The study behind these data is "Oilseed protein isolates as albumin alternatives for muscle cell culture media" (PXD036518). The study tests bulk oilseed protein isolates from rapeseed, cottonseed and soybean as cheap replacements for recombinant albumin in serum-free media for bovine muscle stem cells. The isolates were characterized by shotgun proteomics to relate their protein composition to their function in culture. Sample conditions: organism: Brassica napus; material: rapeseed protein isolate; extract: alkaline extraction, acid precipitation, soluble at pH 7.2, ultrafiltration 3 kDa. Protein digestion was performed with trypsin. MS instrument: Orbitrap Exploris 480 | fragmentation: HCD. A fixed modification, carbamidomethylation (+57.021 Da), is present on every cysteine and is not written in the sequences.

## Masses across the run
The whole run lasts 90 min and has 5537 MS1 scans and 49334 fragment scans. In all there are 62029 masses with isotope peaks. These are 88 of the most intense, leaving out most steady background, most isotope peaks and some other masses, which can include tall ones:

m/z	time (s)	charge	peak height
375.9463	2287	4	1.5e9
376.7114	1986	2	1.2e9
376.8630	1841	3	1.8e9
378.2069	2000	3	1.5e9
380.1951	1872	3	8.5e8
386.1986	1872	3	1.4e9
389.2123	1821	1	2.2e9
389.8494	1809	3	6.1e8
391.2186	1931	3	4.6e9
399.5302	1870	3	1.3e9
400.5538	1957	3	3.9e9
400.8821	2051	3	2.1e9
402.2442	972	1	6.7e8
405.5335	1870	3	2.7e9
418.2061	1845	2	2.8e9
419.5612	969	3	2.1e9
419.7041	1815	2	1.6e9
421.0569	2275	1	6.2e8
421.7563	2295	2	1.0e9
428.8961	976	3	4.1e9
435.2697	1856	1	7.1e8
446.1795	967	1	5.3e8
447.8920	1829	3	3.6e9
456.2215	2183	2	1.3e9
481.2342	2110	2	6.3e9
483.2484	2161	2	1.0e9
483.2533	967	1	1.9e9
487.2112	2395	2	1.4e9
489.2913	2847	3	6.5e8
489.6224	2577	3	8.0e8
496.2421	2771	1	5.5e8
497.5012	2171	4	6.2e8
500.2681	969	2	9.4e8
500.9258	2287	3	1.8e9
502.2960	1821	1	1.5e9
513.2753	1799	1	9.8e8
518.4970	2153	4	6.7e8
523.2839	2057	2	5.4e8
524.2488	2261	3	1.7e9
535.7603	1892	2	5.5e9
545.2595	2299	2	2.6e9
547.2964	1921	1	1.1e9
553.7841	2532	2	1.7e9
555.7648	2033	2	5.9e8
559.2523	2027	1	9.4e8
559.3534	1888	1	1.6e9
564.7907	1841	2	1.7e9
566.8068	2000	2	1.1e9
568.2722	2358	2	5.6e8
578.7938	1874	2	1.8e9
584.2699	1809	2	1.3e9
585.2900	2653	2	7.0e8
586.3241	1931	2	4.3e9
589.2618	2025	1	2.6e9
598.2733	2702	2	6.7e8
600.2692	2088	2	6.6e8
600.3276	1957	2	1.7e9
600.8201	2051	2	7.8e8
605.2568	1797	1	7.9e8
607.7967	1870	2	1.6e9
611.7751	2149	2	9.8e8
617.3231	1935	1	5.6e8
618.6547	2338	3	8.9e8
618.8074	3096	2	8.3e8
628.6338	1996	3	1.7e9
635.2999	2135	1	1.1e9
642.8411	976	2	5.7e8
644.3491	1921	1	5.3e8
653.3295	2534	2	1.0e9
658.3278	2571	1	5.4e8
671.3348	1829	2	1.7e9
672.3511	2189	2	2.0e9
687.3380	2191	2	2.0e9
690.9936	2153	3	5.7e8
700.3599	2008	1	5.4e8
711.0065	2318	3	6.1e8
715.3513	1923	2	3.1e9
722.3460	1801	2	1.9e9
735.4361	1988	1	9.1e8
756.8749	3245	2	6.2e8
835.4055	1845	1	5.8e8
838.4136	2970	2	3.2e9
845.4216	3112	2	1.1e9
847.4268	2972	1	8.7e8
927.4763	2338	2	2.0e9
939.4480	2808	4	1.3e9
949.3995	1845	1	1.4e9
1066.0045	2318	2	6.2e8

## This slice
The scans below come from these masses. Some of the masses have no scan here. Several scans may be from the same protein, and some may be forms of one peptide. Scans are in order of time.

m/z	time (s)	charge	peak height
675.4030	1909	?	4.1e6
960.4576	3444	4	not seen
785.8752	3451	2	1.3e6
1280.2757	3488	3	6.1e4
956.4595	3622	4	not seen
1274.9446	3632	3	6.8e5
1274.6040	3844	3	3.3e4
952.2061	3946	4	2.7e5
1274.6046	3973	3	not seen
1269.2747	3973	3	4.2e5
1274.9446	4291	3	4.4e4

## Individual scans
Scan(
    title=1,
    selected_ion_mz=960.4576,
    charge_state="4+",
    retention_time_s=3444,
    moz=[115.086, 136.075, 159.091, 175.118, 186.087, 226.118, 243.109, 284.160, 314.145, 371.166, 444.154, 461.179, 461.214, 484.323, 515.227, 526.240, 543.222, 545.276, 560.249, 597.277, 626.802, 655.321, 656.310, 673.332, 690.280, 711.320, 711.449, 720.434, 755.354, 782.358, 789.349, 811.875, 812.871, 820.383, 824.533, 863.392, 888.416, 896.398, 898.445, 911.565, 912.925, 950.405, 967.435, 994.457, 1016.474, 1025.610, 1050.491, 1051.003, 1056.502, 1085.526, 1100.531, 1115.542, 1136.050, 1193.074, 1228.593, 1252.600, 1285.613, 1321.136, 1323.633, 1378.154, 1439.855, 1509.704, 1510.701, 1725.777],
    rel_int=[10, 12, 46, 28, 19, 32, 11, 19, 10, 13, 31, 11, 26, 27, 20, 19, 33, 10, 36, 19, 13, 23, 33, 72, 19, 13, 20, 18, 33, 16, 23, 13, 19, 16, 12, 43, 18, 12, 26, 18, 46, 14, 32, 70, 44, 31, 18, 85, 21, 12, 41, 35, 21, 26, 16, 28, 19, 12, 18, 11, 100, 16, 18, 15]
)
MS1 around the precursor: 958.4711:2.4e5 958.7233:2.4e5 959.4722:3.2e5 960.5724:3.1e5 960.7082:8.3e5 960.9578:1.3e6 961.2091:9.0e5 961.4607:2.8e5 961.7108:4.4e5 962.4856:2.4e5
Ion assignments: {"175.118": "y1 +R", "461.214": "y4 +NGD", "690.280": "y6 +ND", "789.349": "y7 +V", "888.416": "y8 +V", "1016.474": "y9 +Q", "1115.542": "y10 +V", "1252.600": "y11 +H", "626.802": "y11(2+)", "1323.633": "y12 +A", "1509.704": "y14 +GE", "755.354": "y14(2+)", "812.871": "y15(2+) +D", "1725.777": "y16 +T", "863.392": "y16(2+)", "912.925": "y17(2+) +V", "994.457": "y18(2+) +Y", "1051.003": "y19(2+) +L", "1100.531": "y20(2+) +V", "1136.050": "y21(2+) +A", "1193.074": "y22(2+) +N", "1228.593": "y23(2+) +A", "1285.613": "y24(2+) +N", "1321.136": "y25(2+) +A", "1378.154": "y26(2+) +N", "243.109": "b2 +QN", "314.145": "b3 +A", "461.179": "b4 +M[Oxidation]", "560.249": "b5 +V", "673.332": "b6 +L", "898.445": "b8 +PQ", "444.154": "b4-17", "543.222": "b5-17", "655.321": "b6-18", "656.310": "b6-17", "186.087": "internal NA", "226.118": "internal PQ", "371.166": "internal NANA", "526.240": "internal PQWN", "597.277": "internal PQWNA", "711.320": "internal PQWNAN", "136.075": "Imm-Y", "159.091": "Imm-W", "1510.701": "y14+i"}
Putative IDs: {"QNAM[Oxidation]VLPQWNANANAVLYVTDGEAHVQVVNDNGDR": "very high"}

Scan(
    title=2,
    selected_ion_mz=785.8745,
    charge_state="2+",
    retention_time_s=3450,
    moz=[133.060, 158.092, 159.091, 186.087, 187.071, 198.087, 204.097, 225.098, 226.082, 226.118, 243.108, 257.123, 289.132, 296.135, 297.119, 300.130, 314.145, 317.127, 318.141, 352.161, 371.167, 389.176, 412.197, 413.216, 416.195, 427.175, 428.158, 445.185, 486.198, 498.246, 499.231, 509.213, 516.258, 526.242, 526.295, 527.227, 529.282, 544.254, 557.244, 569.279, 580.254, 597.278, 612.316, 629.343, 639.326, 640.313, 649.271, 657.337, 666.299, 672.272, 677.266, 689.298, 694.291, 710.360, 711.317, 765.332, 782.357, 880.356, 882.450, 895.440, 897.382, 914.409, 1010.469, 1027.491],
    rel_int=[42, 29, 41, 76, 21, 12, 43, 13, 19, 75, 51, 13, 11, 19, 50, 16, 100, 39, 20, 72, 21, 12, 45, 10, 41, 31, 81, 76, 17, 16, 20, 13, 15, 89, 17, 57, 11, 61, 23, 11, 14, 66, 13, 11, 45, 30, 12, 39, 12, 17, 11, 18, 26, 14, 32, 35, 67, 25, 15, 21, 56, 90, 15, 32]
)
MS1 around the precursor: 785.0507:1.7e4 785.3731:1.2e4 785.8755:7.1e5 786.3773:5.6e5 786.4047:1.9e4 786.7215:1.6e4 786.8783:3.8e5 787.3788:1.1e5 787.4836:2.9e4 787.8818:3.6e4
Ion assignments: {"133.060": "y1 +N", "204.097": "y2 +A", "318.141": "y3 +N", "389.176": "y4 +A", "689.298": "y6 +WN", "914.409": "y8 +PQ", "1027.491": "y9 +L", "243.108": "b2 +QN", "314.145": "b3 +A", "445.185": "b4 +M", "544.254": "b5 +V", "657.337": "b6 +L", "882.450": "b8 +PQ", "186.087": "y2-18", "187.071": "y2-17", "300.130": "y3-18", "371.167": "y4-18", "486.198": "y5-17", "672.272": "y6-17", "897.382": "y8-17", "1010.469": "y9-17", "225.098": "b2-18", "226.082": "b2-17", "296.135": "b3-18", "297.119": "b3-17", "427.175": "b4-18", "428.158": "b4-17", "526.242": "b5-18", "527.227": "b5-17", "639.326": "b6-18", "640.313": "b6-17", "516.258": "a5", "629.343": "a6", "226.118": "internal PQ", "257.123": "internal ANA", "317.127": "internal NAM", "412.197": "internal PQW", "416.195": "internal NAMV", "597.278": "internal PQWNA", "711.317": "internal PQWNAN", "159.091": "Imm-W"}
Putative IDs: {"QNAMVLPQWNANAN": "very high"}

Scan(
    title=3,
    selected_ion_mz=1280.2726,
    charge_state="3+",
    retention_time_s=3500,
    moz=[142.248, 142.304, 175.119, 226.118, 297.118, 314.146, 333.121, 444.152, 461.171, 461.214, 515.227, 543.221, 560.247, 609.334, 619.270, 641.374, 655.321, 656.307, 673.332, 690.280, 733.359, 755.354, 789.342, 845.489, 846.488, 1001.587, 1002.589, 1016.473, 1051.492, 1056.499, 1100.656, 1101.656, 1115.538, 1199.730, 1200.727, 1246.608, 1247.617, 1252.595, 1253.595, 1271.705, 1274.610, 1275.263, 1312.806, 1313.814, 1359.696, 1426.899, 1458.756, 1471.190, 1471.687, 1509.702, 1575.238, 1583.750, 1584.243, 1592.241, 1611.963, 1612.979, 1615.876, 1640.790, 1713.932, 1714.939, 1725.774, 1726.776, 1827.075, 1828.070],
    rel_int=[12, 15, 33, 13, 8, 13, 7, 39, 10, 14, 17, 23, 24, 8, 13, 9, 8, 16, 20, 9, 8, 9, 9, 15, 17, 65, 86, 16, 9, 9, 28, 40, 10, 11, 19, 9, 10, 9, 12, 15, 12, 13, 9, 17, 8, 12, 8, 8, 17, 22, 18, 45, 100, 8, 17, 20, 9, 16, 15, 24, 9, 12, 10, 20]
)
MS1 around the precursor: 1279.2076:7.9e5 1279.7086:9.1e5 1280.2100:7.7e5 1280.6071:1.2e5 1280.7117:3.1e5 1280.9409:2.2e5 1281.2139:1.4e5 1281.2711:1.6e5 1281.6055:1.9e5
Same neutral mass as scan 1, in a different charge state. The peaks in common include scan 1's y6, y7, y9, y10, y11, y14, y14(2+) and y16.
Ion assignments: {"175.119": "y1 +R", "461.214": "y4 +NGD", "690.280": "y6 +ND", "789.342": "y7 +V", "1016.473": "y9 +QV", "1115.538": "y10 +V", "1252.595": "y11 +H", "1509.702": "y14 +GEA", "755.354": "y14(2+)", "1725.774": "y16 +TD", "1471.190": "y27(2+)", "1583.750": "y29(2+) +PQ", "314.146": "b3 +QNA", "560.247": "b5 +M[Oxidation]V", "673.332": "b6 +L", "1575.238": "y29-17(2+)", "297.118": "b3-17", "444.152": "b4-17", "543.221": "b5-17", "609.334": "b6-64", "655.321": "b6-18", "656.307": "b6-17", "1274.610": "prec-17(3+)", "333.121": "internal NAM[Oxidation]", "1253.595": "y11+i", "1471.687": "y27(2+)+i", "1584.243": "y29(2+)+i", "1726.776": "y16+i"}
Putative IDs: {"QNAM[Oxidation]VLPQWNANANAVLYVTDGEAHVQVVNDNGDR": "high"}

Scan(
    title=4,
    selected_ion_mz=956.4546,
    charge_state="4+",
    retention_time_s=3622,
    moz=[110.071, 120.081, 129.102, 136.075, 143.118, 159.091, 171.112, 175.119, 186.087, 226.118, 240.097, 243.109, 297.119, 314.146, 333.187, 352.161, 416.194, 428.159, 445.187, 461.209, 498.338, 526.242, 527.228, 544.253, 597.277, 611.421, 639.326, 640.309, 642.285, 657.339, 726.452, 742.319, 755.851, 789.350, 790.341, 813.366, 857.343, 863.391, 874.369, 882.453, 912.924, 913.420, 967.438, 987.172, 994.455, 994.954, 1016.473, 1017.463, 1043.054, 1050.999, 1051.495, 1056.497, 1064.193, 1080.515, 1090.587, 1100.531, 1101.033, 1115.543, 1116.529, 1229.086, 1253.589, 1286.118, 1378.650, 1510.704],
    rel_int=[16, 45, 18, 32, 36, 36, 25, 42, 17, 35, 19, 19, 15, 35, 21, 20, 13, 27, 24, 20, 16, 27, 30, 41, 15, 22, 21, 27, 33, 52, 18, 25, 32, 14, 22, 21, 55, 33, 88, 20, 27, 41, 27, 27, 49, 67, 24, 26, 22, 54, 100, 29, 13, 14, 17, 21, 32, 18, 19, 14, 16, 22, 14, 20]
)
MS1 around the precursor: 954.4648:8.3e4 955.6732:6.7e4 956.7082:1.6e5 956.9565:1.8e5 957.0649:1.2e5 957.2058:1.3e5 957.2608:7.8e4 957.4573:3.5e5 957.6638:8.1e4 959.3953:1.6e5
Compared with scan 3, the neutral mass is about 16.01 Da lighter. Shared peaks include that scan's b3, y1, y4, y7, y9 and y10. Moved by the same mass: that scan's b5 to 544.253, b6 to 657.339.
Ion assignments: {"175.119": "y1 +R", "461.209": "y4 +NGD", "789.350": "y7 +VND", "1016.473": "y9 +QV", "1115.543": "y10 +V", "863.391": "y16(2+)", "912.924": "y17(2+) +V", "994.455": "y18(2+) +Y", "1050.999": "y19(2+) +L", "1100.531": "y20(2+) +V", "243.109": "b2 +QN", "314.146": "b3 +A", "445.187": "b4 +M", "544.253": "b5 +V", "657.339": "b6 +L", "882.453": "b8 +PQ", "297.119": "b3-17", "428.159": "b4-17", "526.242": "b5-18", "527.228": "b5-17", "639.326": "b6-18", "640.309": "b6-17", "1051.495": "b9-17", "143.118": "internal AV-28", "171.112": "internal AV", "186.087": "internal NA", "226.118": "internal PQ", "416.194": "internal NAMV", "597.277": "internal PQWNA", "110.071": "Imm-H", "136.075": "Imm-Y", "159.091": "Imm-W", "913.420": "y17(2+)+i", "994.954": "y18(2+)+i", "1101.033": "y20(2+)+i"}
Putative IDs: {"QNAMVLPQWNANANAVLYVTDGEAHVQVVNDNGDR": "high"}

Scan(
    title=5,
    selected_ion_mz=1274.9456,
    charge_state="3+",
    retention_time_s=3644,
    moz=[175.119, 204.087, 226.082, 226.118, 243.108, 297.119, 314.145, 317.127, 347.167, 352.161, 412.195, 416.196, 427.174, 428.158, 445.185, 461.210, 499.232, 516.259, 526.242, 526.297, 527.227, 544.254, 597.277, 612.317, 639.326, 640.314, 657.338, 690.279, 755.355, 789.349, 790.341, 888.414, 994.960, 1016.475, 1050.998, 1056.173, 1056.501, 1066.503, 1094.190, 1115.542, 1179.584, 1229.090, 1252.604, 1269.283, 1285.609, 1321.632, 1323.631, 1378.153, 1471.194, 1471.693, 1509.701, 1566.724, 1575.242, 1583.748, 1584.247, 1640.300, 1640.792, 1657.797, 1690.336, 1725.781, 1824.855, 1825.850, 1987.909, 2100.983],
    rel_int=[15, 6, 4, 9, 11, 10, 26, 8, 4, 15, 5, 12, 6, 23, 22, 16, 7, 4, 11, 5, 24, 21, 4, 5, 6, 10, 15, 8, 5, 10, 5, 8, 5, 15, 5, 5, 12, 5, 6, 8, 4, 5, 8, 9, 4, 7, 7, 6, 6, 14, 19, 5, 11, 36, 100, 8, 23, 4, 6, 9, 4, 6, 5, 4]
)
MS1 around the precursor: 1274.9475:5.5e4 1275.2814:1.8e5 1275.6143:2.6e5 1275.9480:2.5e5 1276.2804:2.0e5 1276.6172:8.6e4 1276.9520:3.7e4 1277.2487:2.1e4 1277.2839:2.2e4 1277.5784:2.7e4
Same neutral mass as scan 4, at another charge and at about the same time. The peaks in common include that scan's b5, b6, y1, y4, y7, y9, y10 and y19(2+).
Ion assignments: {"175.119": "y1 +R", "347.167": "y3 +GD", "461.210": "y4 +N", "690.279": "y6 +ND", "789.349": "y7 +V", "888.414": "y8 +V", "1016.475": "y9 +Q", "1115.542": "y10 +V", "1252.604": "y11 +H", "1323.631": "y12 +A", "1509.701": "y14 +GE", "755.355": "y14(2+)", "1725.781": "y16 +TD", "1824.855": "y17 +V", "1987.909": "y18 +Y", "2100.983": "y19 +L", "1050.998": "y19(2+)", "1285.609": "y24(2+)", "1378.153": "y26(2+) +NA", "1471.194": "y27(2+) +W", "1583.748": "y29(2+) +PQ", "1640.300": "y30(2+) +L", "243.108": "b2 +QN", "314.145": "b3 +A", "445.185": "b4 +M", "544.254": "b5 +V", "657.338": "b6 +L", "1575.242": "y29-17(2+)", "226.082": "b2-17", "297.119": "b3-17", "427.174": "b4-18", "428.158": "b4-17", "526.242": "b5-18", "527.227": "b5-17", "639.326": "b6-18", "640.314": "b6-17", "516.259": "a5", "226.118": "internal PQ", "317.127": "internal NAM", "412.195": "internal PQW", "416.196": "internal NAMV", "597.277": "internal PQWNA", "1471.693": "y27(2+)+i", "1584.247": "y29(2+)+i", "1640.792": "y30(2+)+i", "1825.850": "y17+i"}
Putative IDs: {"QNAMVLPQWNANANAVLYVTDGEAHVQVVNDNGDR": "very high"}

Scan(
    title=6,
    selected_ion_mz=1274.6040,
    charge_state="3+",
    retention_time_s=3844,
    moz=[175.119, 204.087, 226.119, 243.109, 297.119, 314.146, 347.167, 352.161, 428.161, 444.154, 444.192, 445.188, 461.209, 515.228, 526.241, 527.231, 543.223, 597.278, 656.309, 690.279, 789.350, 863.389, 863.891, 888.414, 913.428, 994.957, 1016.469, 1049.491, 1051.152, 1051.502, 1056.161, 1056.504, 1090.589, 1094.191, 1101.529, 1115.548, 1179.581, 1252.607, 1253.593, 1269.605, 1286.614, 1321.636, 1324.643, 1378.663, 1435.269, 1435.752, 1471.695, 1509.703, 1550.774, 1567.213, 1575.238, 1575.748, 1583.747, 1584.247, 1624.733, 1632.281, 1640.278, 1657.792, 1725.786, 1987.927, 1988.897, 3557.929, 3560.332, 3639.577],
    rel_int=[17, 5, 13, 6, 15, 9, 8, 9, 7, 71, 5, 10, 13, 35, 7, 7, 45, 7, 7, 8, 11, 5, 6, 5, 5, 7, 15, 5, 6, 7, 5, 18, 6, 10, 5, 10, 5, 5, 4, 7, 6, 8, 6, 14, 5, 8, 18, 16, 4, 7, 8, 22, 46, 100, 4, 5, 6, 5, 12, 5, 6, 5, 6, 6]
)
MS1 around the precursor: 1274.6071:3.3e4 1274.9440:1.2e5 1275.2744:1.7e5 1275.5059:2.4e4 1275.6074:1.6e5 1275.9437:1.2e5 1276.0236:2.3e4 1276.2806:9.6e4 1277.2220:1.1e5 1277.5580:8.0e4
Against scan 3, the neutral mass is about 17.01 Da lighter. Shared peaks include scan 3's y6, y7, y9, y10, y11, y14, y16 and y29(2+).
Ion assignments: {"175.119": "y1 +R", "347.167": "y3 +GD", "461.209": "y4 +N", "690.279": "y6 +ND", "789.350": "y7 +V", "888.414": "y8 +V", "1016.469": "y9 +Q", "1115.548": "y10 +V", "1252.607": "y11 +H", "1509.703": "y14 +GEA", "1624.733": "y15 +D", "1725.786": "y16 +T", "863.389": "y16(2+)", "1987.927": "y18 +YV", "1583.747": "y29(2+)", "1640.278": "y30(2+) +L", "297.119": "b3 +[Gln->pyro-Glu]-QNA", "444.154": "b4 +M[Oxidation]", "543.223": "b5 +V", "656.309": "b6 +L", "1575.238": "y29-17(2+)", "1049.491": "b9-18", "515.228": "a5", "226.119": "internal PQ", "526.241": "internal PQWN", "597.278": "internal PQWNA", "863.891": "y16(2+)+i", "1575.748": "y29-17(2+)+i", "1584.247": "y29(2+)+i"}
Putative IDs: {"[Gln->pyro-Glu]-QNAM[Oxidation]VLPQWNANANAVLYVTDGEAHVQVVNDNGDR": "very high"}

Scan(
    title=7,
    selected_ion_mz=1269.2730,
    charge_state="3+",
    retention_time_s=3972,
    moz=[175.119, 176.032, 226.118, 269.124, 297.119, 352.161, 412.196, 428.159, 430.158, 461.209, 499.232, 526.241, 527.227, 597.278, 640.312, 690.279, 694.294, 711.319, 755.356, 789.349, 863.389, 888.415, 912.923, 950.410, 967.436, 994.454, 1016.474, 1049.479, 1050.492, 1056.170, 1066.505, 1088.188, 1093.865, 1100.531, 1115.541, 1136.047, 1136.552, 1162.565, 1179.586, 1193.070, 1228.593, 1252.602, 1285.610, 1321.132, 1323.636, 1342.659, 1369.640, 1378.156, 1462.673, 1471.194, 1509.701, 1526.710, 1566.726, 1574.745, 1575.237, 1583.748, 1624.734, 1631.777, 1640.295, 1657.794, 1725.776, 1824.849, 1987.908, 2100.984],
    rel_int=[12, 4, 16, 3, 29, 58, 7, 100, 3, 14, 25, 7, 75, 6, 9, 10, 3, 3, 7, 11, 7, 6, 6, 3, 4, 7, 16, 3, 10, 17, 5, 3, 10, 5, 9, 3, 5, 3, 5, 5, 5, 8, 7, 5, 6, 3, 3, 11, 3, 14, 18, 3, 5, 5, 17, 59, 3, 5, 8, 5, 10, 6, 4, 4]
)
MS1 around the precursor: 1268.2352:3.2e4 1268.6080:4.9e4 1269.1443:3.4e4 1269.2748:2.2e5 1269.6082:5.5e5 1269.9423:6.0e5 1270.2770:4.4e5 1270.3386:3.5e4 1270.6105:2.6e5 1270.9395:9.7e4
Relative to scan 6, this peptide measures about 15.99 Da lighter. Shared peaks include scan 6's y11, y14, y15, y16, y16(2+), y18, y29(2+) and y30(2+). Shifted by that mass: scan 6's b4 to 428.159, b5 to 527.227, b6 to 640.312.
Ion assignments: {"175.119": "y1 +R", "461.209": "y4 +NGD", "690.279": "y6 +ND", "789.349": "y7 +V", "888.415": "y8 +V", "1016.474": "y9 +Q", "1115.541": "y10 +V", "1252.602": "y11 +H", "1323.636": "y12 +A", "1509.701": "y14 +GE", "755.356": "y14(2+)", "1624.734": "y15 +D", "1725.776": "y16 +T", "863.389": "y16(2+)", "1824.849": "y17 +V", "912.923": "y17(2+)", "1987.908": "y18 +Y", "994.454": "y18(2+)", "2100.984": "y19 +L", "1100.531": "y20(2+) +V", "1136.047": "y21(2+) +A", "1193.070": "y22(2+) +N", "1228.593": "y23(2+) +A", "1285.610": "y24(2+) +N", "1321.132": "y25(2+) +A", "1378.156": "y26(2+) +N", "1471.194": "y27(2+) +W", "1583.748": "y29(2+) +PQ", "1640.295": "y30(2+) +L", "297.119": "b3 +[Gln->pyro-Glu]-QNA", "428.159": "b4 +M", "527.227": "b5 +V", "640.312": "b6 +L", "1369.640": "y26-17(2+)", "1462.673": "y27-17(2+)", "1526.710": "y28-17(2+)", "1574.745": "y29-18(2+)", "1575.237": "y29-17(2+)", "1631.777": "y30-17(2+)", "269.124": "a3", "499.232": "a5", "226.118": "internal PQ", "412.196": "internal PQW", "526.241": "internal PQWN", "597.278": "internal PQWNA", "711.319": "internal PQWNAN", "1136.552": "y21(2+)+i"}
Putative IDs: {"[Gln->pyro-Glu]-QNAMVLPQWNANANAVLYVTDGEAHVQVVNDNGDR": "very high"}

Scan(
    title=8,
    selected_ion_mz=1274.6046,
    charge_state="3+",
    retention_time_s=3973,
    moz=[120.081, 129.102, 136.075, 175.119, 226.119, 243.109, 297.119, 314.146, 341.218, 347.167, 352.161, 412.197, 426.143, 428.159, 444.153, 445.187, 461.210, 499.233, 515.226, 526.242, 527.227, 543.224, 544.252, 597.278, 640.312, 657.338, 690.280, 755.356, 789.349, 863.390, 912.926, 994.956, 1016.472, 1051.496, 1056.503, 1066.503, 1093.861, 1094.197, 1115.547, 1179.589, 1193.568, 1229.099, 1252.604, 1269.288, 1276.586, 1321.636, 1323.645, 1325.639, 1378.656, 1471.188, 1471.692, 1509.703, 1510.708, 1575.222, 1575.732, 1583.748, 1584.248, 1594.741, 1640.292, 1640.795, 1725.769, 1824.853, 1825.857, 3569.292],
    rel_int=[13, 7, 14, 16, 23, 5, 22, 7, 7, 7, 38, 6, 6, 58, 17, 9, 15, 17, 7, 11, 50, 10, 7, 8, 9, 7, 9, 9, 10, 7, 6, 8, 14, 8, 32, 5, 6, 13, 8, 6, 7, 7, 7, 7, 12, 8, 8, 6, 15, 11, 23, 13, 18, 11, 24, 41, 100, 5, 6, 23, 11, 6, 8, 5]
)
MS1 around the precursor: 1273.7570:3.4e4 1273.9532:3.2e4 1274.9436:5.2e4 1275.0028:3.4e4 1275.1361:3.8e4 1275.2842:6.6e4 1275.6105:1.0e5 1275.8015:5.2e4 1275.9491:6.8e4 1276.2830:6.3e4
The same precursor as scan 6, but 2 min later. The peaks in common include scan 6's y9, y10, y11, y14, y16, y16(2+), y29(2+) and y30(2+).
Ion assignments: {"175.119": "y1 +R", "347.167": "y3 +GD", "461.210": "y4 +N", "690.280": "y6 +ND", "789.349": "y7 +V", "1016.472": "y9 +QV", "1115.547": "y10 +V", "1252.604": "y11 +H", "1323.645": "y12 +A", "1509.703": "y14 +GE", "755.356": "y14(2+)", "1725.769": "y16 +TD", "863.390": "y16(2+)", "1824.853": "y17 +V", "912.926": "y17(2+)", "1471.188": "y27(2+)", "1583.748": "y29(2+) +PQ", "1640.292": "y30(2+) +L", "297.119": "b3 +[Gln->pyro-Glu]-QNA", "444.153": "b4 +M[Oxidation]", "543.224": "b5 +V", "1575.222": "y29-17(2+)", "426.143": "b4-18", "515.226": "a5", "412.197": "internal PQW", "526.242": "internal PQWN", "597.278": "internal PQWNA", "136.075": "Imm-Y", "1471.692": "y27(2+)+i", "1510.708": "y14+i", "1575.732": "y29-17(2+)+i", "1584.248": "y29(2+)+i", "1825.857": "y17+i"}
Putative IDs: {"[Gln->pyro-Glu]-QNAM[Oxidation]VLPQWNANANAVLYVTDGEAHVQVVNDNGDR": "very high"}

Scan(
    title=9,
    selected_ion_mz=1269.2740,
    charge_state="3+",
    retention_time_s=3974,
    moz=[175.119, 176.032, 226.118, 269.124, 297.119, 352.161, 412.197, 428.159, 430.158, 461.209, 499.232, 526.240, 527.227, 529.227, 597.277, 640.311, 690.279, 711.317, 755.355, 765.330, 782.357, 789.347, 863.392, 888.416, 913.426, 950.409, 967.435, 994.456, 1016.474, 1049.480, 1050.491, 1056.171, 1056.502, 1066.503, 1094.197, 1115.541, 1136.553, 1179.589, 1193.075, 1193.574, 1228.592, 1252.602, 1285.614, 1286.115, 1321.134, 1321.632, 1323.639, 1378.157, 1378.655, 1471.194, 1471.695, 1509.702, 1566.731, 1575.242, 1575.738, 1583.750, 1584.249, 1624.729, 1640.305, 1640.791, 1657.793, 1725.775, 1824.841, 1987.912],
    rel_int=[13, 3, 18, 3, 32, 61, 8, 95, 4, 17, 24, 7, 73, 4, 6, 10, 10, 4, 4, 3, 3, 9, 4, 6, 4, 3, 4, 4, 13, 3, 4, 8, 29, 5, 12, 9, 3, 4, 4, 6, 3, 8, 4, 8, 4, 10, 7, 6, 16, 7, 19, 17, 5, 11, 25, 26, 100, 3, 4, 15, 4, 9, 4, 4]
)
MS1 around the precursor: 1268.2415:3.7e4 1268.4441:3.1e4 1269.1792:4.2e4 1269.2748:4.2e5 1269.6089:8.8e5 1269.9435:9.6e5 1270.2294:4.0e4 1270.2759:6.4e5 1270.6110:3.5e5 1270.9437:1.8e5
Same precursor as scan 7 and at about the same time. Recurring here: scan 7's y22(2+), y23(2+), y24(2+), y25(2+), y26(2+), y27(2+), y29(2+) and y30(2+).
Ion assignments: {"175.119": "y1 +R", "461.209": "y4 +NGD", "690.279": "y6 +ND", "789.347": "y7 +V", "888.416": "y8 +V", "1016.474": "y9 +Q", "1115.541": "y10 +V", "1252.602": "y11 +H", "1323.639": "y12 +A", "1509.702": "y14 +GE", "755.355": "y14(2+)", "1624.729": "y15 +D", "1725.775": "y16 +T", "863.392": "y16(2+)", "1824.841": "y17 +V", "1987.912": "y18 +Y", "994.456": "y18(2+)", "1193.075": "y22(2+)", "1228.592": "y23(2+) +A", "1285.614": "y24(2+) +N", "1321.134": "y25(2+) +A", "1378.157": "y26(2+) +N", "1471.194": "y27(2+) +W", "1583.750": "y29(2+) +PQ", "1640.305": "y30(2+) +L", "297.119": "b3 +[Gln->pyro-Glu]-QNA", "428.159": "b4 +M", "527.227": "b5 +V", "640.311": "b6 +L", "1575.242": "y29-17(2+)", "269.124": "a3", "499.232": "a5", "226.118": "internal PQ", "412.197": "internal PQW", "526.240": "internal PQWN", "597.277": "internal PQWNA", "711.317": "internal PQWNAN", "1193.574": "y22(2+)+i", "1286.115": "y24(2+)+i", "1321.632": "y25(2+)+i", "1378.655": "y26(2+)+i", "1471.695": "y27(2+)+i", "1575.738": "y29-17(2+)+i"}
Putative IDs: {"[Gln->pyro-Glu]-QNAMVLPQWNANANAVLYVTDGEAHVQVVNDNGDR": "very high"}

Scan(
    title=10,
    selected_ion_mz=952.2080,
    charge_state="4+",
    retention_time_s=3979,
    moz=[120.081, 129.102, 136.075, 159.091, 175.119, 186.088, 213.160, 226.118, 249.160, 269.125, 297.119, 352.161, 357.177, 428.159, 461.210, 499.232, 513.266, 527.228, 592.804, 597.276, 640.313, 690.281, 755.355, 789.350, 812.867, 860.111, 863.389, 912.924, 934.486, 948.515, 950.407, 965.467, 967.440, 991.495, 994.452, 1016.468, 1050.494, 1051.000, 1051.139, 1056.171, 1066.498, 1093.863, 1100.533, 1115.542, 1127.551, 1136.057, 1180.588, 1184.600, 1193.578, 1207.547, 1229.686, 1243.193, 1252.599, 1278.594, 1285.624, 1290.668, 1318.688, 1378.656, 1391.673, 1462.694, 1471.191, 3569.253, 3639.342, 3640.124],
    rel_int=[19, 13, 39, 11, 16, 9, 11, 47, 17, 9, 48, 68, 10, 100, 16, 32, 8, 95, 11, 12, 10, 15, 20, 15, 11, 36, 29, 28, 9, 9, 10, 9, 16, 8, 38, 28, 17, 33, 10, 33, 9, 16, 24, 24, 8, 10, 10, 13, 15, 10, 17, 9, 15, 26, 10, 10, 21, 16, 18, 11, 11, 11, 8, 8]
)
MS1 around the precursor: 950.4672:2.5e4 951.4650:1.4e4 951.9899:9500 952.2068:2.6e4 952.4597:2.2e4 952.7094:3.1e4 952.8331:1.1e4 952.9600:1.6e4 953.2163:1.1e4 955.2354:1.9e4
Same neutral mass as scan 9, in a different charge state and at about the same time. Recurring here: that scan's y9, y10, y11, y14(2+), y16(2+), y18(2+), y24(2+) and y27(2+).
Ion assignments: {"175.119": "y1 +R", "461.210": "y4 +NGD", "690.281": "y6 +ND", "789.350": "y7 +V", "1016.468": "y9 +QV", "1115.542": "y10 +V", "1252.599": "y11 +H", "755.355": "y14(2+) +GEA", "812.867": "y15(2+) +D", "863.389": "y16(2+) +T", "912.924": "y17(2+) +V", "994.452": "y18(2+) +Y", "1051.000": "y19(2+) +L", "1100.533": "y20(2+) +V", "1136.057": "y21(2+) +A", "1285.624": "y24(2+) +NAN", "1471.191": "y27(2+) +WNA", "1056.171": "y29(3+) +PQ", "1093.863": "y30(3+) +L", "297.119": "b3 +[Gln->pyro-Glu]-QNA", "428.159": "b4 +M", "527.228": "b5 +V", "640.313": "b6 +L", "269.125": "a3", "499.232": "a5", "186.088": "internal NA", "213.160": "internal VL", "226.118": "internal PQ", "597.276": "internal PQWNA", "136.075": "Imm-Y", "159.091": "Imm-W"}
Putative IDs: {"[Gln->pyro-Glu]-QNAMVLPQWNANANAVLYVTDGEAHVQVVNDNGDR": "very high"}

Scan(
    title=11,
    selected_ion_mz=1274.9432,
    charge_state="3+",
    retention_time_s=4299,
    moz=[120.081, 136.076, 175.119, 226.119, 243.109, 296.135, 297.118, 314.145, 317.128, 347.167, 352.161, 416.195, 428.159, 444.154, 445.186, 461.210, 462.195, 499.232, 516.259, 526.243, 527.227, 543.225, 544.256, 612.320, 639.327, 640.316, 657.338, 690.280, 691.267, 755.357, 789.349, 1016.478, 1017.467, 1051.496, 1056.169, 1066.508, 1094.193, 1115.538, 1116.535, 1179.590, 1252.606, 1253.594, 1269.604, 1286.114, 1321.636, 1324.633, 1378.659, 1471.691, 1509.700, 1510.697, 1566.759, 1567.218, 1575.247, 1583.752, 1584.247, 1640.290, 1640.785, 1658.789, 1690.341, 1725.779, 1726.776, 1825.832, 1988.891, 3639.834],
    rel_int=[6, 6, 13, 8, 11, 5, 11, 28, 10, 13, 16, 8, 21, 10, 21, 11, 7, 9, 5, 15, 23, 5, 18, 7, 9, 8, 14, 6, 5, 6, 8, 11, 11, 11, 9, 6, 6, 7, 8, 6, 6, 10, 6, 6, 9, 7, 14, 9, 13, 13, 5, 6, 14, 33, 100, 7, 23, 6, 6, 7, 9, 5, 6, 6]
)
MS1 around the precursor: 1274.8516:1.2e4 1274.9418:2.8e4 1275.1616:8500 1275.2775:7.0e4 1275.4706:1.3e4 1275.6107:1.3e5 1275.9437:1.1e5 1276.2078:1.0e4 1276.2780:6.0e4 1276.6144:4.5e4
The same precursor as scan 5, but 11 min later. Recurring here: that scan's y9, y10, y11, y14, y14(2+), y16, y29(2+) and y30(2+).
Ion assignments: {"175.119": "y1 +R", "347.167": "y3 +GD", "461.210": "y4 +N", "690.280": "y6 +ND", "789.349": "y7 +V", "1016.478": "y9 +QV", "1115.538": "y10 +V", "1252.606": "y11 +H", "1509.700": "y14 +GEA", "755.357": "y14(2+)", "1725.779": "y16 +TD", "1583.752": "y29(2+)", "1640.290": "y30(2+) +L", "243.109": "b2 +QN", "314.145": "b3 +A", "445.186": "b4 +M", "544.256": "b5 +V", "657.338": "b6 +L", "1575.247": "y29-17(2+)", "296.135": "b3-18", "297.118": "b3-17", "428.159": "b4-17", "526.243": "b5-18", "527.227": "b5-17", "639.327": "b6-18", "640.316": "b6-17", "1051.496": "b9-17", "516.259": "a5", "226.119": "internal PQ", "317.128": "internal NAM", "416.195": "internal NAMV", "136.076": "Imm-Y", "1116.535": "y10+i", "1510.697": "y14+i", "1584.247": "y29(2+)+i", "1640.785": "y30(2+)+i", "1726.776": "y16+i"}
Putative IDs: {"QNAMVLPQWNANANAVLYVTDGEAHVQVVNDNGDR": "high"}

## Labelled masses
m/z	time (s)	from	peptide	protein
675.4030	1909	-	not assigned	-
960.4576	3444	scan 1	QNAM[Oxidation]VLPQWNANANAVLYVTDGEAHVQVVNDNGDR	CRUA (or a close relative)
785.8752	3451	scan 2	QNAMVLPQWNANAN	CRUA (or a close relative)
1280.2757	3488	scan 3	QNAM[Oxidation]VLPQWNANANAVLYVTDGEAHVQVVNDNGDR	CRUA (or a close relative)
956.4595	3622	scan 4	QNAMVLPQWNANANAVLYVTDGEAHVQVVNDNGDR	CRUA (or a close relative)
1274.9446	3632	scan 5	QNAMVLPQWNANANAVLYVTDGEAHVQVVNDNGDR	CRUA (or a close relative)
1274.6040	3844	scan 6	[Gln->pyro-Glu]-QNAM[Oxidation]VLPQWNANANAVLYVTDGEAHVQVVNDNGDR	CRUA (or a close relative)
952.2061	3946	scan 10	[Gln->pyro-Glu]-QNAMVLPQWNANANAVLYVTDGEAHVQVVNDNGDR	CRUA (or a close relative)
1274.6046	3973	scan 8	[Gln->pyro-Glu]-QNAM[Oxidation]VLPQWNANANAVLYVTDGEAHVQVVNDNGDR	CRUA (or a close relative)
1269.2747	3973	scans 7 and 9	[Gln->pyro-Glu]-QNAMVLPQWNANANAVLYVTDGEAHVQVVNDNGDR	CRUA (or a close relative)
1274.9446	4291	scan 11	QNAMVLPQWNANANAVLYVTDGEAHVQVVNDNGDR	CRUA (or a close relative)

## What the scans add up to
- Scans 1, 2, 3, 4, 5, 6, 7, 8, 9, 10 and 11: 2 peptides of Cruciferin (CRUA, P11090). These scans cover residues 354-388 of its 488 residues. Each could also come from a close relative.